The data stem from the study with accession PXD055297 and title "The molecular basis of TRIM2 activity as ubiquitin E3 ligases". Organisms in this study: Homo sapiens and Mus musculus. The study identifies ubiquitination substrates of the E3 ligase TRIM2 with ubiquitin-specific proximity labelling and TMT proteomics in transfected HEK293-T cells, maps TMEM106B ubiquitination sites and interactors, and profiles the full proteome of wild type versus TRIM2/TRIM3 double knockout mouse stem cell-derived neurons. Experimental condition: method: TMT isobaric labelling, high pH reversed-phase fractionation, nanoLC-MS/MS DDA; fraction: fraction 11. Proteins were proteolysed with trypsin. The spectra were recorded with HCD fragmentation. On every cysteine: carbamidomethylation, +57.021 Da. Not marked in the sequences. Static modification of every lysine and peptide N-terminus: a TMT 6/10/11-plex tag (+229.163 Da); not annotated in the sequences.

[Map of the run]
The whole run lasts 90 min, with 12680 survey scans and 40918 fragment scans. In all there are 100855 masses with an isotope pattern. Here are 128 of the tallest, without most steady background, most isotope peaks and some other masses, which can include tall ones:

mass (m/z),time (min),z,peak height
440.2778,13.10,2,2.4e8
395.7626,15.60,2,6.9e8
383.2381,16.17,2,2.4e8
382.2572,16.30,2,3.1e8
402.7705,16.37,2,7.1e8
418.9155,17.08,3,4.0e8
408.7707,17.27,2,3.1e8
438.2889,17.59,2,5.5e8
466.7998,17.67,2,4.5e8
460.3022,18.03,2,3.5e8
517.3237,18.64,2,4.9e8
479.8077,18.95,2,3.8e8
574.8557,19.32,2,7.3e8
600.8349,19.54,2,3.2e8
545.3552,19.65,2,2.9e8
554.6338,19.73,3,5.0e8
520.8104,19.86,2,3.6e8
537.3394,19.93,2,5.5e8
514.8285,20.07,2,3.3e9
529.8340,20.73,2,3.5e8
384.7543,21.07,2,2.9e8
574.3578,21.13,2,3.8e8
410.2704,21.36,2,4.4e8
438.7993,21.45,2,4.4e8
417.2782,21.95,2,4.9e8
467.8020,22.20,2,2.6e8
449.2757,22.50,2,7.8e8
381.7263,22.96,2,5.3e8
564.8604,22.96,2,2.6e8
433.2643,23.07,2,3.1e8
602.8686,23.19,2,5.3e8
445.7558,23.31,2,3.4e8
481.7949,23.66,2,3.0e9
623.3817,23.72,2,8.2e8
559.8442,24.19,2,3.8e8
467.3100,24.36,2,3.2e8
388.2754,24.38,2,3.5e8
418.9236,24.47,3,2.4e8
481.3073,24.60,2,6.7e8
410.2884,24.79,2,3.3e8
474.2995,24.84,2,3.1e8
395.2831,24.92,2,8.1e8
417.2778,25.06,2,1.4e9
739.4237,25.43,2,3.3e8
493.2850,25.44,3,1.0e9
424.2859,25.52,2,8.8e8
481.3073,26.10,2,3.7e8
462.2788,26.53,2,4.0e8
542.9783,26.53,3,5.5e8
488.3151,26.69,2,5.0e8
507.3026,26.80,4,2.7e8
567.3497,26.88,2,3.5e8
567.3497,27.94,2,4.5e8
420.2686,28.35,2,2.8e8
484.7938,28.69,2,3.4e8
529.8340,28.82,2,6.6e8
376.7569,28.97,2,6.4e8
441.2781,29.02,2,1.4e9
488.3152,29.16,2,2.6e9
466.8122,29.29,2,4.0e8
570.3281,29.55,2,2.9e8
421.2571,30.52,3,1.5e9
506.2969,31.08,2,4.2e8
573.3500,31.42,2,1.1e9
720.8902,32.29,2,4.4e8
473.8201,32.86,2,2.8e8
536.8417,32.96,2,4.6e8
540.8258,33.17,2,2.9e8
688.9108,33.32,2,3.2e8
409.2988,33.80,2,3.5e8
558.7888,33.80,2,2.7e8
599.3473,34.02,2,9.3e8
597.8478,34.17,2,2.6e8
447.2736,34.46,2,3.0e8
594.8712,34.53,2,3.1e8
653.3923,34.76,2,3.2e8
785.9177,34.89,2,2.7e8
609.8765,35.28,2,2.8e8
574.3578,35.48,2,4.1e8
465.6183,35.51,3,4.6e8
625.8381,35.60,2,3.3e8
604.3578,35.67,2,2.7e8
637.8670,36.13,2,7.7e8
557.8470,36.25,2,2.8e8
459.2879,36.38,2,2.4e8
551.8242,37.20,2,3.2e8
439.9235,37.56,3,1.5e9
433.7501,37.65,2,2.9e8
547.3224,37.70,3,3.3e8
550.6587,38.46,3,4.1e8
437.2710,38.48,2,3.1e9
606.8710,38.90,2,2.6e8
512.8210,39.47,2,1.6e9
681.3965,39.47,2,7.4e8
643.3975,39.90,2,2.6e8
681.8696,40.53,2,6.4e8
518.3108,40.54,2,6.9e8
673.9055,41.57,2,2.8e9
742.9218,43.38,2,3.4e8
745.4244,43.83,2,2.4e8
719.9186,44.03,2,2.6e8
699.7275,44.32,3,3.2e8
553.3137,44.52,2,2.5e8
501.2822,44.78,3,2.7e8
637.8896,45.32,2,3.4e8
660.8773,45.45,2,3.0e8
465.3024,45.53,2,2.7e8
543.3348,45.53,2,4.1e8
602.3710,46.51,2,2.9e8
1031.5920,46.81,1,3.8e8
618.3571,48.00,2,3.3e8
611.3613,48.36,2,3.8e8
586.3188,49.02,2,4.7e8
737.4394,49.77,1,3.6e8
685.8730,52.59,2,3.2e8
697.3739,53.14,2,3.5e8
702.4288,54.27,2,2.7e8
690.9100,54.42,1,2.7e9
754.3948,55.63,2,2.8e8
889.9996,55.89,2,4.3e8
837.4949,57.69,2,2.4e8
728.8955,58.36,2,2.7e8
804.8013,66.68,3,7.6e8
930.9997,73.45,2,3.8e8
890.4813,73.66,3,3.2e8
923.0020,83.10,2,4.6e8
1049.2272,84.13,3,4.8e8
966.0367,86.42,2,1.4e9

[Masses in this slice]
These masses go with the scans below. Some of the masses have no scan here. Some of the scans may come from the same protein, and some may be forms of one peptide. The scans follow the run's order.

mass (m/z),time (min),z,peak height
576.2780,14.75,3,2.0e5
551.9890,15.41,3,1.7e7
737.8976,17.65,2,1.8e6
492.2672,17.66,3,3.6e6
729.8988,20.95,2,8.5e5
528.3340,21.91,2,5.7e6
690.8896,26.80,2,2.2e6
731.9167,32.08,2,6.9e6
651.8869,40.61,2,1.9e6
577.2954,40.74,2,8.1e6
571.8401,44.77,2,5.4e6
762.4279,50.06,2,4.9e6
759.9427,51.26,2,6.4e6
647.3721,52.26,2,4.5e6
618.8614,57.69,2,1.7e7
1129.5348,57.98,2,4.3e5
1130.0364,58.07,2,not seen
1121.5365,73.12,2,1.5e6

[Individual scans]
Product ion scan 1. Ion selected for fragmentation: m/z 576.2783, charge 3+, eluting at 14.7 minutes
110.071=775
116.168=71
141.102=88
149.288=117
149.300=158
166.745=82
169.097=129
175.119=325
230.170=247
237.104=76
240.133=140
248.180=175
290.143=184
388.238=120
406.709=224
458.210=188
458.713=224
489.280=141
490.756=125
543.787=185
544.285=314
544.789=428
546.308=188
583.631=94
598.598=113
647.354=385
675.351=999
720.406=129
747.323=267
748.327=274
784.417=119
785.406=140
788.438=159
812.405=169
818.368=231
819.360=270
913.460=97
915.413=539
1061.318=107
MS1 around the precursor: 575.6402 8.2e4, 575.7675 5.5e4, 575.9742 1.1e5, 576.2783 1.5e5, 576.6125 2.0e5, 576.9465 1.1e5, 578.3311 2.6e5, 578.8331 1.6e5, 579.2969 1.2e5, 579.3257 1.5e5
Ranking:
  SATGEHPAAQEEDR, probability 0.99
Source protein: Zinc finger protein 618 (Znf618, Q80YY7)
Peak labels: 110.071 immonium H; 141.102 PA-CO internal; 169.097 PA internal; 175.119 y1; 230.170 cleaved tag; 240.133 PAA internal; 290.143 y2; 388.238 b2; 406.709 b6(2+); 458.210 y8(2+); 489.280 b3; 490.756 b8(2+); 546.308 b4; 647.354 a5; 675.351 b5; 747.323 y6; 784.417 a6; 812.405 b6; 818.368 y7; 915.413 y8

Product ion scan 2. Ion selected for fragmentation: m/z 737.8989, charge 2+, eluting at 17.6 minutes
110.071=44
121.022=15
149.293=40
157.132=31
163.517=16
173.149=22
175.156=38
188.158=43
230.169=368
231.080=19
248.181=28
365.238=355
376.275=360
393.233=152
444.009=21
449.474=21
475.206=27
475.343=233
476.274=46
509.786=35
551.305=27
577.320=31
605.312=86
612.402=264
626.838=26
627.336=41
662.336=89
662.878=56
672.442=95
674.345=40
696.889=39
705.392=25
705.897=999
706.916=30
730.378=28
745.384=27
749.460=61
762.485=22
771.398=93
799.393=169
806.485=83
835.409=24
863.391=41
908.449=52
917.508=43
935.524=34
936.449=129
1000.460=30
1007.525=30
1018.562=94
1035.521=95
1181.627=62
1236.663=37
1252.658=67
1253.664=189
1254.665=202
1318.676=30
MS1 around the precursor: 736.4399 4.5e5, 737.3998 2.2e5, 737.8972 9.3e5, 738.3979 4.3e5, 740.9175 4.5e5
Ranking:
  YM(+15.99)EGHHVK, probability 0.99
Source protein: Mitochondrial import inner membrane translocase subunit TIM50 (Timm50, Q9D880)
Peak labels: 110.071 immonium H; 230.169 cleaved tag; 365.238 a1; 376.275 y1; 393.233 b1; 475.343 y2; 605.312 b3-CH4SO; 612.402 y3; 662.336 b4-CH4SO; 705.897 precursor-CH4SO(2+); 749.460 y4; 799.393 b5-CH4SO; 806.485 y5; 863.391 b5; 917.508 y6-H2O; 935.524 y6; 936.449 b6-CH4SO; 1018.562 y7-CH4SO; 1035.521 b7-CH4SO

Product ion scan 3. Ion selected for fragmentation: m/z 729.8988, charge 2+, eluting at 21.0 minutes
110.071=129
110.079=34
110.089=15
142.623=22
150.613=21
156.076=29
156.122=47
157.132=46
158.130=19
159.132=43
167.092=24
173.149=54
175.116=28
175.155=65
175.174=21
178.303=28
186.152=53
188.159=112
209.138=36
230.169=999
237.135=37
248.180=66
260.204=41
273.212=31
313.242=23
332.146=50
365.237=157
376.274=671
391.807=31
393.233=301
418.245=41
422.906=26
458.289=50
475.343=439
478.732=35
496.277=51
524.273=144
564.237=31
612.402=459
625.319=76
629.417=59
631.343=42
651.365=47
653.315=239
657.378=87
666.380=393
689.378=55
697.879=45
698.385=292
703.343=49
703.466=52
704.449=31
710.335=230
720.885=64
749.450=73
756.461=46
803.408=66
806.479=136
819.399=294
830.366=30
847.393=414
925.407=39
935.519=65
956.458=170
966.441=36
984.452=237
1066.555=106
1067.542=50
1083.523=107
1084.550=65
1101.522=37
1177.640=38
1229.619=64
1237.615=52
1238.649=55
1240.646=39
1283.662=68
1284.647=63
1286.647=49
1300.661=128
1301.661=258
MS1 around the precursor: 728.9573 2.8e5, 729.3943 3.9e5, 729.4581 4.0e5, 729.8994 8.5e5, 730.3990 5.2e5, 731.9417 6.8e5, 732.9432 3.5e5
Relative to scan 2, this peptide measures about 16.00 Da lighter. The peaks in common include that scan's b1, y1, y2, y3, y5 and y6. Moved by the same mass: scan 2's b5 to 847.393.
Ranking:
  YMEGHHVK, probability 0.99
Source protein: Mitochondrial import inner membrane translocase subunit TIM50 (Timm50, Q9D880)
Peak labels: 110.071 immonium H; 209.138 HV-CO internal; 230.169 cleaved tag; 237.135 HV internal; 332.146 GHH internal; 365.237 a1; 376.274 y1; 393.233 b1; 475.343 y2; 496.277 a2; 524.273 b2; 612.402 y3; 625.319 a3; 653.315 b3; 710.335 b4; 806.479 y5; 819.399 a5; 847.393 b5; 935.519 y6; 956.458 a6; 966.441 b6-H2O; 984.452 b6; 1066.555 y7; 1083.523 b7

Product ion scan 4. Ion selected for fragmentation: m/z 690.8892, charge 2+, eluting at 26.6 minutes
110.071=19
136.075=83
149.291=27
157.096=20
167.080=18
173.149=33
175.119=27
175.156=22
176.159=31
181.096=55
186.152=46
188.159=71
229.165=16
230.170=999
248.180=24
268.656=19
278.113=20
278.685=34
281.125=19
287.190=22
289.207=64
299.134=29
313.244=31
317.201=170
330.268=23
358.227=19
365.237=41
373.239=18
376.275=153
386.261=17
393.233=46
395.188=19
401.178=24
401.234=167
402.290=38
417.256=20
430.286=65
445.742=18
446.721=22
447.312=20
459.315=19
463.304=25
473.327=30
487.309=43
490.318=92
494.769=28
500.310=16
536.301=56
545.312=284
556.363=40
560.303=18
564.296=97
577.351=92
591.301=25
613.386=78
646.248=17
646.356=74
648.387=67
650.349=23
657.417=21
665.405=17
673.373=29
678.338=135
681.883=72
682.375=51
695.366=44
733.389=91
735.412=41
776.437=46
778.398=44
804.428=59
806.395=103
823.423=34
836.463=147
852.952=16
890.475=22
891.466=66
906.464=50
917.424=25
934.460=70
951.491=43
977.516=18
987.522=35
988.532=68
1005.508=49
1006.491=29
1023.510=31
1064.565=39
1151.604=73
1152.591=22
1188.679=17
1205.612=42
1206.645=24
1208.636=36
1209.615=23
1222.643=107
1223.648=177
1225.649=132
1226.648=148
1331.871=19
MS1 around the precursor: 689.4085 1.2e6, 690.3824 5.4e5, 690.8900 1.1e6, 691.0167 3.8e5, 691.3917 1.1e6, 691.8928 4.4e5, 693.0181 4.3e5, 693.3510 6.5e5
Ranking:
  SLDTSASNK, probability 0.99
Source protein: Cullin-7 (Cul7, Q8VE73)
Peak labels: 230.170 cleaved tag; 289.207 a1; 317.201 b1; 376.275 y1; 402.290 a2; 430.286 b2; 490.318 y2; 545.312 b3; 577.351 y3; 646.356 b4; 648.387 y4; 681.883 precursor-H2O(2+); 682.375 precursor-NH3(2+); 733.389 b5; 735.412 y5; 776.437 a6; 804.428 b6; 836.463 y6; 891.466 b7; 934.460 y7-NH3; 951.491 y7; 1005.508 b8; 1064.565 y8

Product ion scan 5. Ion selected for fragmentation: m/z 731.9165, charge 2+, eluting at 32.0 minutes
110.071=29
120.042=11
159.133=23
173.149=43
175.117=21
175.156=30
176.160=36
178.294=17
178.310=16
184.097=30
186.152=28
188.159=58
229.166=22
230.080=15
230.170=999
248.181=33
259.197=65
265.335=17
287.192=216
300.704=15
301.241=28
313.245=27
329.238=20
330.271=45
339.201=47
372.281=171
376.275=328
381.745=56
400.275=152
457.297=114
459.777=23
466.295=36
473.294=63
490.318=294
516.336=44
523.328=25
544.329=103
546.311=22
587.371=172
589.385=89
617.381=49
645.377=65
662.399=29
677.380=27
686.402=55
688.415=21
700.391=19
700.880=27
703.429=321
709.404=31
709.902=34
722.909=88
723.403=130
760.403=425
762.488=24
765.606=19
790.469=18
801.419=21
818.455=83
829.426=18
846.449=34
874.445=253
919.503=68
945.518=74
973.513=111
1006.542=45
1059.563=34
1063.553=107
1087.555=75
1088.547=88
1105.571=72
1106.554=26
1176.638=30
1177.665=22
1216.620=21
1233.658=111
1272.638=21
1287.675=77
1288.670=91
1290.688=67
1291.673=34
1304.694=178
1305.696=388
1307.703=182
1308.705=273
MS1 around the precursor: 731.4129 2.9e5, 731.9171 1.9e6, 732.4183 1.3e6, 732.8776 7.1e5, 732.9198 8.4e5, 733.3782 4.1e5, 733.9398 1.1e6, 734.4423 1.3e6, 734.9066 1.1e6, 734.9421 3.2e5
Ranking:
  GLGSTDNVNK, probability 0.99
Source protein: Plexin-A1 (Plxna1, P70206)
Peak labels: 230.170 cleaved tag; 259.197 a1; 287.192 b1; 372.281 a2; 376.275 y1; 400.275 b2; 457.297 b3; 473.294 y2-NH3; 490.318 y2; 516.336 a4; 544.329 b4; 589.385 y3; 617.381 a5; 645.377 b5; 686.402 y4-NH3; 703.429 y4; 722.909 precursor-H2O(2+); 723.403 precursor-NH3(2+); 760.403 b6; 818.455 y5; 846.449 a7; 874.445 b7; 919.503 y6; 945.518 a8; 973.513 b8; 1006.542 y7; 1059.563 a9; 1063.553 y8; 1087.555 b9; 1176.638 y9

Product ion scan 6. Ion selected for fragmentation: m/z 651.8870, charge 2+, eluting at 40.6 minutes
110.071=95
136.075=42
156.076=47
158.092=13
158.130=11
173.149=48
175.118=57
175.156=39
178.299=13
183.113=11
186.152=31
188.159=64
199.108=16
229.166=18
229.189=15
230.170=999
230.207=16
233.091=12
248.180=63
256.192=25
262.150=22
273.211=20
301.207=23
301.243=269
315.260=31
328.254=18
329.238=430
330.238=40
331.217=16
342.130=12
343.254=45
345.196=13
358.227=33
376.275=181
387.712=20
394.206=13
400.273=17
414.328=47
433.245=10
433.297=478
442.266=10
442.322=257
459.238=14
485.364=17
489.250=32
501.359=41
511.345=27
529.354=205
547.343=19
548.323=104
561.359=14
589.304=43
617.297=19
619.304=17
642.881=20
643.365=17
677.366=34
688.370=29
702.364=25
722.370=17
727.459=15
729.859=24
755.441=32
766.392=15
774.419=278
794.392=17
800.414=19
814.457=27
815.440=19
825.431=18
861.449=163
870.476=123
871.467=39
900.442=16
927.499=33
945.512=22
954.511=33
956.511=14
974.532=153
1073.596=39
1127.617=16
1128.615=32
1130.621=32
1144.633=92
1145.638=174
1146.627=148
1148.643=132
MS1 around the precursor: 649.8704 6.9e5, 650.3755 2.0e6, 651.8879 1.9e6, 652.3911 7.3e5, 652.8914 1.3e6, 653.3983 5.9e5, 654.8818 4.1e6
Ranking:
  VLSPEDGK, probability 0.99
Source protein: Dehydrodolichyl diphosphate synthase complex subunit Nus1 (Nus1, Q99LJ8)
Peak labels: 230.170 cleaved tag; 301.243 a1; 329.238 b1; 342.130 PED internal; 376.275 y1; 387.712 y5(2+); 414.328 a2; 433.297 y2; 442.322 b2; 501.359 a3; 511.345 b3-H2O; 529.354 b3; 548.323 y3; 642.881 precursor-H2O(2+); 677.366 y4; 774.419 y5; 861.449 y6; 870.476 b6; 927.499 b7; 974.532 y7

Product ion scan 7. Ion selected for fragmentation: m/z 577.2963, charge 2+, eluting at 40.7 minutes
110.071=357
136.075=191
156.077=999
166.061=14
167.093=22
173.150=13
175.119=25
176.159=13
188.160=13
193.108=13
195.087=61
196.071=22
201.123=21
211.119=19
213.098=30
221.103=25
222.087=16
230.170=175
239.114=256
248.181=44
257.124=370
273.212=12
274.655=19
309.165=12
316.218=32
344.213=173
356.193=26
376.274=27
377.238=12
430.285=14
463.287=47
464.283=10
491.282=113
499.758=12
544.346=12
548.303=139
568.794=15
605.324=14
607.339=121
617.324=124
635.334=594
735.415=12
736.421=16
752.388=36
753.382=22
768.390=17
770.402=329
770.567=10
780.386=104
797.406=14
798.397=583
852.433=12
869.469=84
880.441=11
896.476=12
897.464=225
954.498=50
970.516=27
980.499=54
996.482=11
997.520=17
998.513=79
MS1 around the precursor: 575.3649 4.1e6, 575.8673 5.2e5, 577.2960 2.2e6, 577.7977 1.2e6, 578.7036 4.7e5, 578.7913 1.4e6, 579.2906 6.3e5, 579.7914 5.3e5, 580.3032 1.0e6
Ranking:
  NFGSYVTH, probability 0.99
Source protein: Dynein light chain 2, cytoplasmic (Dynll2, Q9D0M5) (or a close relative)
Peak labels: 110.071 immonium H; 136.075 immonium Y; 156.077 y1; 201.123 VT internal; 230.170 cleaved tag; 239.114 y2-H2O; 257.124 y2; 316.218 a1; 344.213 b1; 356.193 y3; 463.287 a2; 491.282 b2; 548.303 b3; 607.339 a4; 617.324 b4-H2O; 635.334 b4; 770.402 a5; 780.386 b5-H2O; 798.397 b5; 869.469 a6; 880.441 b6-NH3; 897.464 b6; 970.516 a7; 980.499 b7-H2O; 998.513 b7

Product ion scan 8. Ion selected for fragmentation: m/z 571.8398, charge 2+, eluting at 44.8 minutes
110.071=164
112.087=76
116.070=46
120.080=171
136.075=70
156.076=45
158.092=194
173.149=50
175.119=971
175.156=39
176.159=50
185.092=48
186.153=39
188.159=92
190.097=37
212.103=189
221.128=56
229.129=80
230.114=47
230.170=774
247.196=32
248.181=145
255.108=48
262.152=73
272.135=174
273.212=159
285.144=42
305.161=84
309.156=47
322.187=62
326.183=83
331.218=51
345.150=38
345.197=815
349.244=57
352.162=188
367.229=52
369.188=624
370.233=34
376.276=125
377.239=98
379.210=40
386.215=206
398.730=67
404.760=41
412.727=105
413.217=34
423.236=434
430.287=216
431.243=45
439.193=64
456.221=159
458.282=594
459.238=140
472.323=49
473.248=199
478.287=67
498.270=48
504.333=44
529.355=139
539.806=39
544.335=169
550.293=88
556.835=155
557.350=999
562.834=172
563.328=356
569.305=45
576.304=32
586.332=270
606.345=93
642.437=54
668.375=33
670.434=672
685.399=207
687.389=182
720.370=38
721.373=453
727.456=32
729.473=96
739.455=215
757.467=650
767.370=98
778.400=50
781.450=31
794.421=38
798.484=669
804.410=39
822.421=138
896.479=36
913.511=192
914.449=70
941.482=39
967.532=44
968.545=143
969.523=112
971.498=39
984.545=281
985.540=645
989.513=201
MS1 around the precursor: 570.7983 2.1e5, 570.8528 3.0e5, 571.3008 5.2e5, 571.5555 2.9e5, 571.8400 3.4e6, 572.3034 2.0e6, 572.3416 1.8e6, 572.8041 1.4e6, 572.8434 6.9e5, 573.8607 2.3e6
Ranking:
  DLVLSPNR, probability 0.99
Source protein: Plexin-A1 (Plxna1, P70206)
Peak labels: 112.087 immonium R-NH3; 158.092 y1-NH3; 175.119 y1; 185.092 SP internal; 212.103 PN internal; 230.170 cleaved tag; 272.135 y2-NH3; 345.197 b1; 369.188 y3-NH3; 386.215 y3; 430.287 a2; 456.221 y4-NH3; 458.282 b2; 473.248 y4; 529.355 a3; 557.350 b3; 562.834 precursor-H2O(2+); 563.328 precursor-NH3(2+); 569.305 y5-NH3; 586.332 y5; 642.437 a4; 668.375 y6-NH3; 670.434 b4; 685.399 y6; 729.473 a5; 739.455 b5-H2O; 757.467 b5; 781.450 y7-NH3; 798.484 y7

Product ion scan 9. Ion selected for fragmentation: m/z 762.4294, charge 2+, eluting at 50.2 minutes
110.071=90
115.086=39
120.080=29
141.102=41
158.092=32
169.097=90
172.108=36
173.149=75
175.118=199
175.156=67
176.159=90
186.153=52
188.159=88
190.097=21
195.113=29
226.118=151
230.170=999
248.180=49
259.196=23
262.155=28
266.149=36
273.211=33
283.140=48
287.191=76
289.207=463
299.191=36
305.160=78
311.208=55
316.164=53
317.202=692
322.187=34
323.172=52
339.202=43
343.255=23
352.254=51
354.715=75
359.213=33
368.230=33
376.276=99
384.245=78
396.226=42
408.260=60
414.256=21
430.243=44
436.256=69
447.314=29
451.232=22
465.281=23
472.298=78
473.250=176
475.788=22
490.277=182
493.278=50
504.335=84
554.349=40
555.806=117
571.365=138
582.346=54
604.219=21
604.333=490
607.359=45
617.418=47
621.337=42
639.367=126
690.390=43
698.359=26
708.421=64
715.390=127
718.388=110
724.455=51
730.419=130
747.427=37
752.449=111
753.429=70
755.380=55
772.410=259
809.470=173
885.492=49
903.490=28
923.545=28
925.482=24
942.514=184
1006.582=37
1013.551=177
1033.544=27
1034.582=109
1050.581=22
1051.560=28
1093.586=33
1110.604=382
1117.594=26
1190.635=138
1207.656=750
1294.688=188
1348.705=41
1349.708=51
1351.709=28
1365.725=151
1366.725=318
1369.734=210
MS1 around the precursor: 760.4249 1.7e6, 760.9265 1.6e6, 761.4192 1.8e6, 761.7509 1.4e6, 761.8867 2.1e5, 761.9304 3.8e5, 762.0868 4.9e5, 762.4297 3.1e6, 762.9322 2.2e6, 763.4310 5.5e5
Ranking:
  SPPAGLGPQPAFR, probability 0.99
Source protein: Plexin-A1 (Plxna1, P70206)
Peak labels: 120.080 immonium F; 141.102 PA-CO internal; 158.092 y1-NH3; 169.097 PA internal; 175.118 y1; 195.113 PP internal; 226.118 PQ internal; 230.170 cleaved tag; 266.149 PPA internal; 283.140 GPQ internal; 289.207 a1; 305.160 y2-NH3; 316.164 PAF internal; 317.202 b1; 322.187 y2; 323.172 PQP internal; 339.202 PAGL internal; 396.226 LGPQ internal; 414.256 b2; 436.256 PPAGL internal; 473.250 y4-NH3; 490.277 y4; 493.278 PPAGLG internal; 554.349 a4; 555.806 y11(2+); 582.346 b4; 604.333 y12(2+); 639.367 b5; 698.359 y6-NH3; 715.390 y6; 724.455 a6; 752.449 b6; 753.429 precursor-H2O(2+); 755.380 y7-NH3; 772.410 y7; 809.470 b7; 885.492 y8; 925.482 y9-NH3; 942.514 y9; 1006.582 a9; 1013.551 y10; 1034.582 b9; 1093.586 y11-NH3; 1110.604 y11; 1190.635 y12-NH3; 1207.656 y12

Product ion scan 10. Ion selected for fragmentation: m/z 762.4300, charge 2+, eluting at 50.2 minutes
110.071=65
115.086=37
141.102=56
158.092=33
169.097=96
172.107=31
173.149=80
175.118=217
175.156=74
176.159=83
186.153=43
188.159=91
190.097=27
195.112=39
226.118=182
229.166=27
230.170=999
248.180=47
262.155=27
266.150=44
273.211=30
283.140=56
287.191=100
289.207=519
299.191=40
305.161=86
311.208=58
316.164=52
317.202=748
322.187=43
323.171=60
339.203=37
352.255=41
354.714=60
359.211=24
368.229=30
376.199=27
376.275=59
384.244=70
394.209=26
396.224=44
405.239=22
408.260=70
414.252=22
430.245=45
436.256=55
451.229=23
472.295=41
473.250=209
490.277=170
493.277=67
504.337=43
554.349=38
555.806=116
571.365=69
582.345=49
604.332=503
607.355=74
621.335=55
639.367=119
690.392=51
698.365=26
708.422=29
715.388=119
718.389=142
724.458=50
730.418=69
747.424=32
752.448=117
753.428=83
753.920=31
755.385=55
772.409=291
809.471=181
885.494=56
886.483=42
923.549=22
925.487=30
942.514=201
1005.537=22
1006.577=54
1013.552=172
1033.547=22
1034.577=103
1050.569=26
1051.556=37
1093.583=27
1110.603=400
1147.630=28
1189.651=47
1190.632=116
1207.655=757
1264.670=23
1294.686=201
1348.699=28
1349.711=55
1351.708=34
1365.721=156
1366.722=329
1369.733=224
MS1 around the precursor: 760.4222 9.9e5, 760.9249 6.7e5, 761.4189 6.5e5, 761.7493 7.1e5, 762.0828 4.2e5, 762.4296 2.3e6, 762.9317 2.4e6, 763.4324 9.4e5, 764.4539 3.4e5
Same precursor as scan 9 and at about the same time. Shared peaks include that scan's y7, y8, y9, y10, y11, y11(2+), y12 and y12(2+).
Ranking:
  SPPAGLGPQPAFR, probability 0.99
Source protein: Plexin-A1 (Plxna1, P70206)
Peak labels: 141.102 PA-CO internal; 158.092 y1-NH3; 169.097 PA internal; 175.118 y1; 195.112 PP internal; 226.118 PQ internal; 230.170 cleaved tag; 266.150 PPA internal; 283.140 GPQ internal; 289.207 a1; 305.161 y2-NH3; 316.164 PAF internal; 317.202 b1; 322.187 y2; 323.171 PQP internal; 339.203 PAGL internal; 376.199 y3-NH3; 394.209 PQPA internal; 396.224 LGPQ internal; 414.252 b2; 436.256 PPAGL internal; 473.250 y4-NH3; 490.277 y4; 493.277 PPAGLG internal; 554.349 a4; 555.806 y11(2+); 582.345 b4; 604.332 y12(2+); 639.367 b5; 698.365 y6-NH3; 715.388 y6; 724.458 a6; 752.448 b6; 753.428 precursor-H2O(2+); 753.920 precursor-NH3(2+); 755.385 y7-NH3; 772.409 y7; 809.471 b7; 885.494 y8; 925.487 y9-NH3; 942.514 y9; 1013.552 y10; 1034.577 b9; 1093.583 y11-NH3; 1110.603 y11; 1190.632 y12-NH3; 1207.655 y12

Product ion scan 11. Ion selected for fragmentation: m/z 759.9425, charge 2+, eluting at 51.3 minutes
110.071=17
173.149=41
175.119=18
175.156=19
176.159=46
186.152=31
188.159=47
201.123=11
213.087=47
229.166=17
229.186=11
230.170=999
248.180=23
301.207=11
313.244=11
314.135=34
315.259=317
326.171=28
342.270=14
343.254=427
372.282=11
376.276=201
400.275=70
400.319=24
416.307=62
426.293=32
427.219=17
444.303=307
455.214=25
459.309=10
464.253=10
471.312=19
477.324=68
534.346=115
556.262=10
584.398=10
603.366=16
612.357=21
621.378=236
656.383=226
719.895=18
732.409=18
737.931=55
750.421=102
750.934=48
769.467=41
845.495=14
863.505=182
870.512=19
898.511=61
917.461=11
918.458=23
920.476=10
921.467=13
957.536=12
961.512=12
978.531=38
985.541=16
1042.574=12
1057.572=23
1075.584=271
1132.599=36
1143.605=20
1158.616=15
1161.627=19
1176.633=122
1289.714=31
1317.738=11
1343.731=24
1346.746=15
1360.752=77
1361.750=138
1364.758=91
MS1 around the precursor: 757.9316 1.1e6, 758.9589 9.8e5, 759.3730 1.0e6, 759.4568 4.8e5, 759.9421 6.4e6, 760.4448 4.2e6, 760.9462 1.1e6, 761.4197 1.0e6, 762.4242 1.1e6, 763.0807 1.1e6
Ranking:
  ITPDLESGTK, probability 0.99
Source protein: Plexin-A1 (Plxna1, P70206)
Peak labels: 213.087 PD internal; 230.170 cleaved tag; 314.135 TPD internal; 315.259 a1; 326.171 PDL internal; 343.254 b1; 376.276 y1; 416.307 a2; 426.293 b2-H2O; 427.219 TPDL internal; 444.303 b2; 455.214 PDLE internal; 459.309 y2-H2O; 477.324 y2; 534.346 y3; 603.366 y4-H2O; 621.378 y4; 656.383 b4; 732.409 y5-H2O; 750.421 y5; 750.934 precursor-H2O(2+); 769.467 b5; 845.495 y6-H2O; 863.505 y6; 870.512 a6; 898.511 b6; 961.512 y7-NH3; 978.531 y7; 985.541 b7; 1057.572 y8-H2O; 1075.584 y8; 1143.605 b9; 1158.616 y9-H2O; 1176.633 y9

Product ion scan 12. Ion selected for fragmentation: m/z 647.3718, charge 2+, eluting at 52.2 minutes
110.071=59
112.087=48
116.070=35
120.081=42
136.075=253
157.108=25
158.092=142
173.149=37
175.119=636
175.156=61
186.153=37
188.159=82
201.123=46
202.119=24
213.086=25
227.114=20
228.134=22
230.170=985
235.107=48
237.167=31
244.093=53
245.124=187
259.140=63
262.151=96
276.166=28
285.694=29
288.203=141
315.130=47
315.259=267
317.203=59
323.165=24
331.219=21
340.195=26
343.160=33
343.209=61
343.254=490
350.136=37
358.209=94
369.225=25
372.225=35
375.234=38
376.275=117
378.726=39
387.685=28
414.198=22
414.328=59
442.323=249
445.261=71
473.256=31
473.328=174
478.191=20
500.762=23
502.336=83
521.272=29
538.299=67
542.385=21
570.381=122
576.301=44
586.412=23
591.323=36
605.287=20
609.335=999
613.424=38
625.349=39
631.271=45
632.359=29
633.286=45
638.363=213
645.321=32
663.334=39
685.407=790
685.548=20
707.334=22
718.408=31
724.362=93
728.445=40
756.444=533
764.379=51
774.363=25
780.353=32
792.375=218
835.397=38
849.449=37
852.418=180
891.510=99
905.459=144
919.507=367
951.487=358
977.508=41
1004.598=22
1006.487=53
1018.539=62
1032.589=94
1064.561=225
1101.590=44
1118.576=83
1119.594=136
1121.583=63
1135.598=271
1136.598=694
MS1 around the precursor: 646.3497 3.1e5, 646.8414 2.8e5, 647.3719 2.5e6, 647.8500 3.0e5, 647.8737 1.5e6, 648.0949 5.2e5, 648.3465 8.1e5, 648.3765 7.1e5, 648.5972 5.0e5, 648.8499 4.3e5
Ranking:
  LVQDAYLSR, probability 0.99
Source protein: Plexin-A1 (Plxna1, P70206)
Peak labels: 112.087 immonium R-NH3; 136.075 immonium Y; 157.108 y1-H2O; 158.092 y1-NH3; 175.119 y1; 201.123 LS internal; 228.134 VQ internal; 230.170 cleaved tag; 235.107 AY internal; 244.093 QD internal; 245.124 y2-NH3; 262.151 y2; 315.130 QDA internal; 315.259 a1; 343.160 VQD internal; 343.254 b1; 350.136 DAY internal; 358.209 y3-NH3; 375.234 y3; 414.198 VQDA internal; 414.328 a2; 442.323 b2; 478.191 QDAY internal; 521.272 y4-NH3; 538.299 y4; 542.385 a3; 570.381 b3; 591.323 y5-H2O; 609.335 y5; 638.363 precursor-H2O(2+); 685.407 b4; 707.334 y6-NH3; 724.362 y6; 728.445 a5; 756.444 b5; 835.397 y7-NH3; 852.418 y7; 891.510 a6; 919.507 b6; 951.487 y8; 1004.598 a7; 1032.589 b7

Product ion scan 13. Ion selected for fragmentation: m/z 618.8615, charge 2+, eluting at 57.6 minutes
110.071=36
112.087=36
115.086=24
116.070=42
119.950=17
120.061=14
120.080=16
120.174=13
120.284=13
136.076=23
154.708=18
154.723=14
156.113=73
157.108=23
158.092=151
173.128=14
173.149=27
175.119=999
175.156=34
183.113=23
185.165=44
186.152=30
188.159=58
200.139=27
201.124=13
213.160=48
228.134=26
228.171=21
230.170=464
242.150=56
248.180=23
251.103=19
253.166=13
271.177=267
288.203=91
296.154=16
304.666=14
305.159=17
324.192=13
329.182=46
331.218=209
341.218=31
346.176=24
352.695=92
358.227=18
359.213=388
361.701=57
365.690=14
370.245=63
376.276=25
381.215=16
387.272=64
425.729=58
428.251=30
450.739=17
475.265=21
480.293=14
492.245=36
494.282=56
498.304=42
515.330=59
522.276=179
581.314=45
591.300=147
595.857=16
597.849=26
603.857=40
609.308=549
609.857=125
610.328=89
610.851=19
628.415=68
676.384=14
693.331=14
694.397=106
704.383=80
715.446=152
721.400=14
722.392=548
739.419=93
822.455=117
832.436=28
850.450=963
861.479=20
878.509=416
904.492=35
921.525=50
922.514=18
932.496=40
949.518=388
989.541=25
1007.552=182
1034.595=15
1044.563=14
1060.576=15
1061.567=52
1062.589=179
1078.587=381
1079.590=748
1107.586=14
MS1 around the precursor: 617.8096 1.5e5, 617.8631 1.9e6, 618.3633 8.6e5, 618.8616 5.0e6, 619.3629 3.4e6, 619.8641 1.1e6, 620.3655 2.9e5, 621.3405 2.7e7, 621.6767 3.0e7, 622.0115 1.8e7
Ranking:
  EYSLQVLR, probability 0.99
Source protein: Serine hydroxymethyltransferase, mitochondrial (Shmt2, Q9CZN7)
Peak labels: 112.087 immonium R-NH3; 136.076 immonium Y; 157.108 y1-H2O; 158.092 y1-NH3; 173.128 SL-CO internal; 175.119 y1; 183.113 SL-H2O internal; 185.165 VL-CO internal; 200.139 QV-CO internal; 201.124 SL internal; 213.160 VL internal; 228.134 QV internal; 230.170 cleaved tag; 242.150 LQ internal; 251.103 YS internal; 271.177 y2-NH3; 288.203 y2; 329.182 SLQ internal; 331.218 a1; 341.218 LQV internal; 358.227 y6(2+); 359.213 b1; 370.245 y3-NH3; 387.272 y3; 428.251 SLQV internal; 492.245 YSLQ internal; 494.282 a2; 498.304 y4-NH3; 515.330 y4; 522.276 b2; 581.314 a3; 591.300 b3-H2O; 609.308 b3; 609.857 precursor-H2O(2+); 628.415 y5; 694.397 a4; 704.383 b4-H2O; 715.446 y6; 722.392 b4; 822.455 a5; 832.436 b5-H2O; 850.450 b5; 861.479 y7-NH3; 878.509 y7; 921.525 a6; 932.496 b6-NH3; 949.518 b6

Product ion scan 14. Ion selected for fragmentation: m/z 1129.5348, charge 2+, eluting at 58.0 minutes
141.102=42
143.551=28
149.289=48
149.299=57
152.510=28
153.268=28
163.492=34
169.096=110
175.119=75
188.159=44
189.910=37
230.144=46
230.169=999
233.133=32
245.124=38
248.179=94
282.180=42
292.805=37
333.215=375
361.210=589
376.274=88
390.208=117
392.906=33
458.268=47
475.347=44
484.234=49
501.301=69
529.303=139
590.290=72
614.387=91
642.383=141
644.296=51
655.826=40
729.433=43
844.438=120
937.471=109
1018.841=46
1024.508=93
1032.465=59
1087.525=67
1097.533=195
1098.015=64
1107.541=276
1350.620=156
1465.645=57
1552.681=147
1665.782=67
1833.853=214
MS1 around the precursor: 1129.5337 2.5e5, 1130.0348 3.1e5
Ranking:
  MPAISDQDM(+15.99)SAYLAEQSR, probability 0.99
Source protein: Plexin-A1 (Plxna1, P70206)
Peak labels: 175.119 y1; 230.169 cleaved tag; 245.124 y2-NH3; 282.180 PAI internal; 333.215 a1; 361.210 b1; 390.208 y3; 458.268 b2; 501.301 a3; 529.303 b3; 590.290 y5; 614.387 a4; 642.383 b4; 844.438 b6; 937.471 y8; 1024.508 y9; 1087.525 b8; 1097.533 precursor-CH4SO(2+); 1107.541 y10-CH4SO; 1350.620 y12-CH4SO; 1465.645 y13-CH4SO; 1552.681 y14-CH4SO; 1833.853 y17-CH4SO

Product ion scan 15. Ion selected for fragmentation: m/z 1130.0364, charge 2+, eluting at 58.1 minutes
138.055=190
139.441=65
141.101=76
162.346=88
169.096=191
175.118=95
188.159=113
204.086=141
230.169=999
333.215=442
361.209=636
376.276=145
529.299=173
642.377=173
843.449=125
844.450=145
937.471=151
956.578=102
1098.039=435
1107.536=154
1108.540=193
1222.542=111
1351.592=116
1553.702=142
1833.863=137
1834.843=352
Ranking:
  MPAISDQDM(+15.99)SAYLAEQSR via the M+1 peak, probability 0.90
Source protein: Plexin-A1 (Plxna1, P70206)
Peak labels: 175.118 y1; 230.169 cleaved tag; 333.215 a1; 361.209 b1; 529.299 b3; 642.377 b4; 844.450 b6; 937.471 y8; 1107.536 y10-CH4SO; 1108.540 y10-CH4SO 13C; 1833.863 y17-CH4SO

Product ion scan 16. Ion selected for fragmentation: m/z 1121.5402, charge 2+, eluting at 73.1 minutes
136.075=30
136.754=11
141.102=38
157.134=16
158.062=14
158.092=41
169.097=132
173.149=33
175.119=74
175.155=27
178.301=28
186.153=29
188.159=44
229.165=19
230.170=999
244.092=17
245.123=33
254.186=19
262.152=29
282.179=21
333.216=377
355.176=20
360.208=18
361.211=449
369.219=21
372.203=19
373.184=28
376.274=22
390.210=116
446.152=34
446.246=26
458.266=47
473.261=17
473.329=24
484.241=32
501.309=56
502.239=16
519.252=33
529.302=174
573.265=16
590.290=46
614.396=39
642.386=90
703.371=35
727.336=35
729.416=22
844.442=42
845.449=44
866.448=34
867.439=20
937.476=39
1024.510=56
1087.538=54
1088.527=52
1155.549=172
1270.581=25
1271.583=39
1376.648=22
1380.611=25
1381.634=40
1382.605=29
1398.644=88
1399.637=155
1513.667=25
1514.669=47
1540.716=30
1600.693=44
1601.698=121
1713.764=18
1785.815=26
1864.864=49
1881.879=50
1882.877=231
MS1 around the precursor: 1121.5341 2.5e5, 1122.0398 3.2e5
Compared with scan 14, this peptide measures about 15.99 Da lighter. Recurring here: scan 14's b4, b6, b8, y1, y3, y5, y8 and y9.
Ranking:
  MPAISDQDMSAYLAEQSR, probability 0.99
Source protein: Plexin-A1 (Plxna1, P70206)
Peak labels: 136.075 immonium Y; 141.102 PA-CO internal; 158.092 y1-NH3; 169.097 PA internal; 175.119 y1; 230.170 cleaved tag; 244.092 DQ internal; 245.123 y2-NH3; 262.152 y2; 282.179 PAI internal; 333.216 a1; 361.211 b1; 372.203 y3-H2O; 373.184 y3-NH3; 390.210 y3; 446.152 SDQD internal; 458.266 b2; 484.241 PAISD internal; 501.309 a3; 519.252 y4; 529.302 b3; 573.265 y5-NH3; 590.290 y5; 614.396 a4; 642.386 b4; 703.371 y6; 729.416 b5; 844.442 b6; 845.449 b6 13C; 866.448 y7; 937.476 y8; 1024.510 y9; 1087.538 b8; 1155.549 y10; 1270.581 y11; 1271.583 y11 13C; 1376.648 b11; 1380.611 y12-H2O; 1398.644 y12; 1513.667 y13; 1600.693 y14; 1713.764 y15; 1864.864 y17-NH3; 1881.879 y17

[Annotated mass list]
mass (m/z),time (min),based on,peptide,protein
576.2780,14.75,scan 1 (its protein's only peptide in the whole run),SATGEHPAAQEEDR,Znf618 (rests on one peptide)
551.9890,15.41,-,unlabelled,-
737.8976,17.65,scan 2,YM(+15.99)EGHHVK,Timm50
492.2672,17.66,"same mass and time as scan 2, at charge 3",YM(+15.99)EGHHVK,Timm50
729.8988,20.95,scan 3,YMEGHHVK,Timm50
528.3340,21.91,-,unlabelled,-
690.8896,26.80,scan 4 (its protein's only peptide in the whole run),SLDTSASNK,Cul7 (rests on one peptide)
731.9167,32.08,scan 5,GLGSTDNVNK,Plxna1
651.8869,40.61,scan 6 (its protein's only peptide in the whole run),VLSPEDGK,Nus1 (rests on one peptide)
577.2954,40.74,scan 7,NFGSYVTH,Dynll2 (or a close relative)
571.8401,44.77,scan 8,DLVLSPNR,Plxna1
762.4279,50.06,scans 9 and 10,SPPAGLGPQPAFR,Plxna1
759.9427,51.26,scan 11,ITPDLESGTK,Plxna1
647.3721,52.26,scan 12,LVQDAYLSR,Plxna1
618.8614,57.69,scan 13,EYSLQVLR,Shmt2
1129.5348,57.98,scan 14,MPAISDQDM(+15.99)SAYLAEQSR,Plxna1
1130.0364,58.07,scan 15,MPAISDQDM(+15.99)SAYLAEQSR via the M+1 peak,Plxna1
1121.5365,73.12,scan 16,MPAISDQDMSAYLAEQSR,Plxna1

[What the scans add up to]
- Scans 5, 8, 9, 10, 11, 12, 14, 15 and 16: 6 peptides of Plexin-A1 (Plxna1, P70206). These scans cover residues 28-40, 105-114, 309-317, 487-494, 1641-1650 and 1821-1838 of its 1894 residues.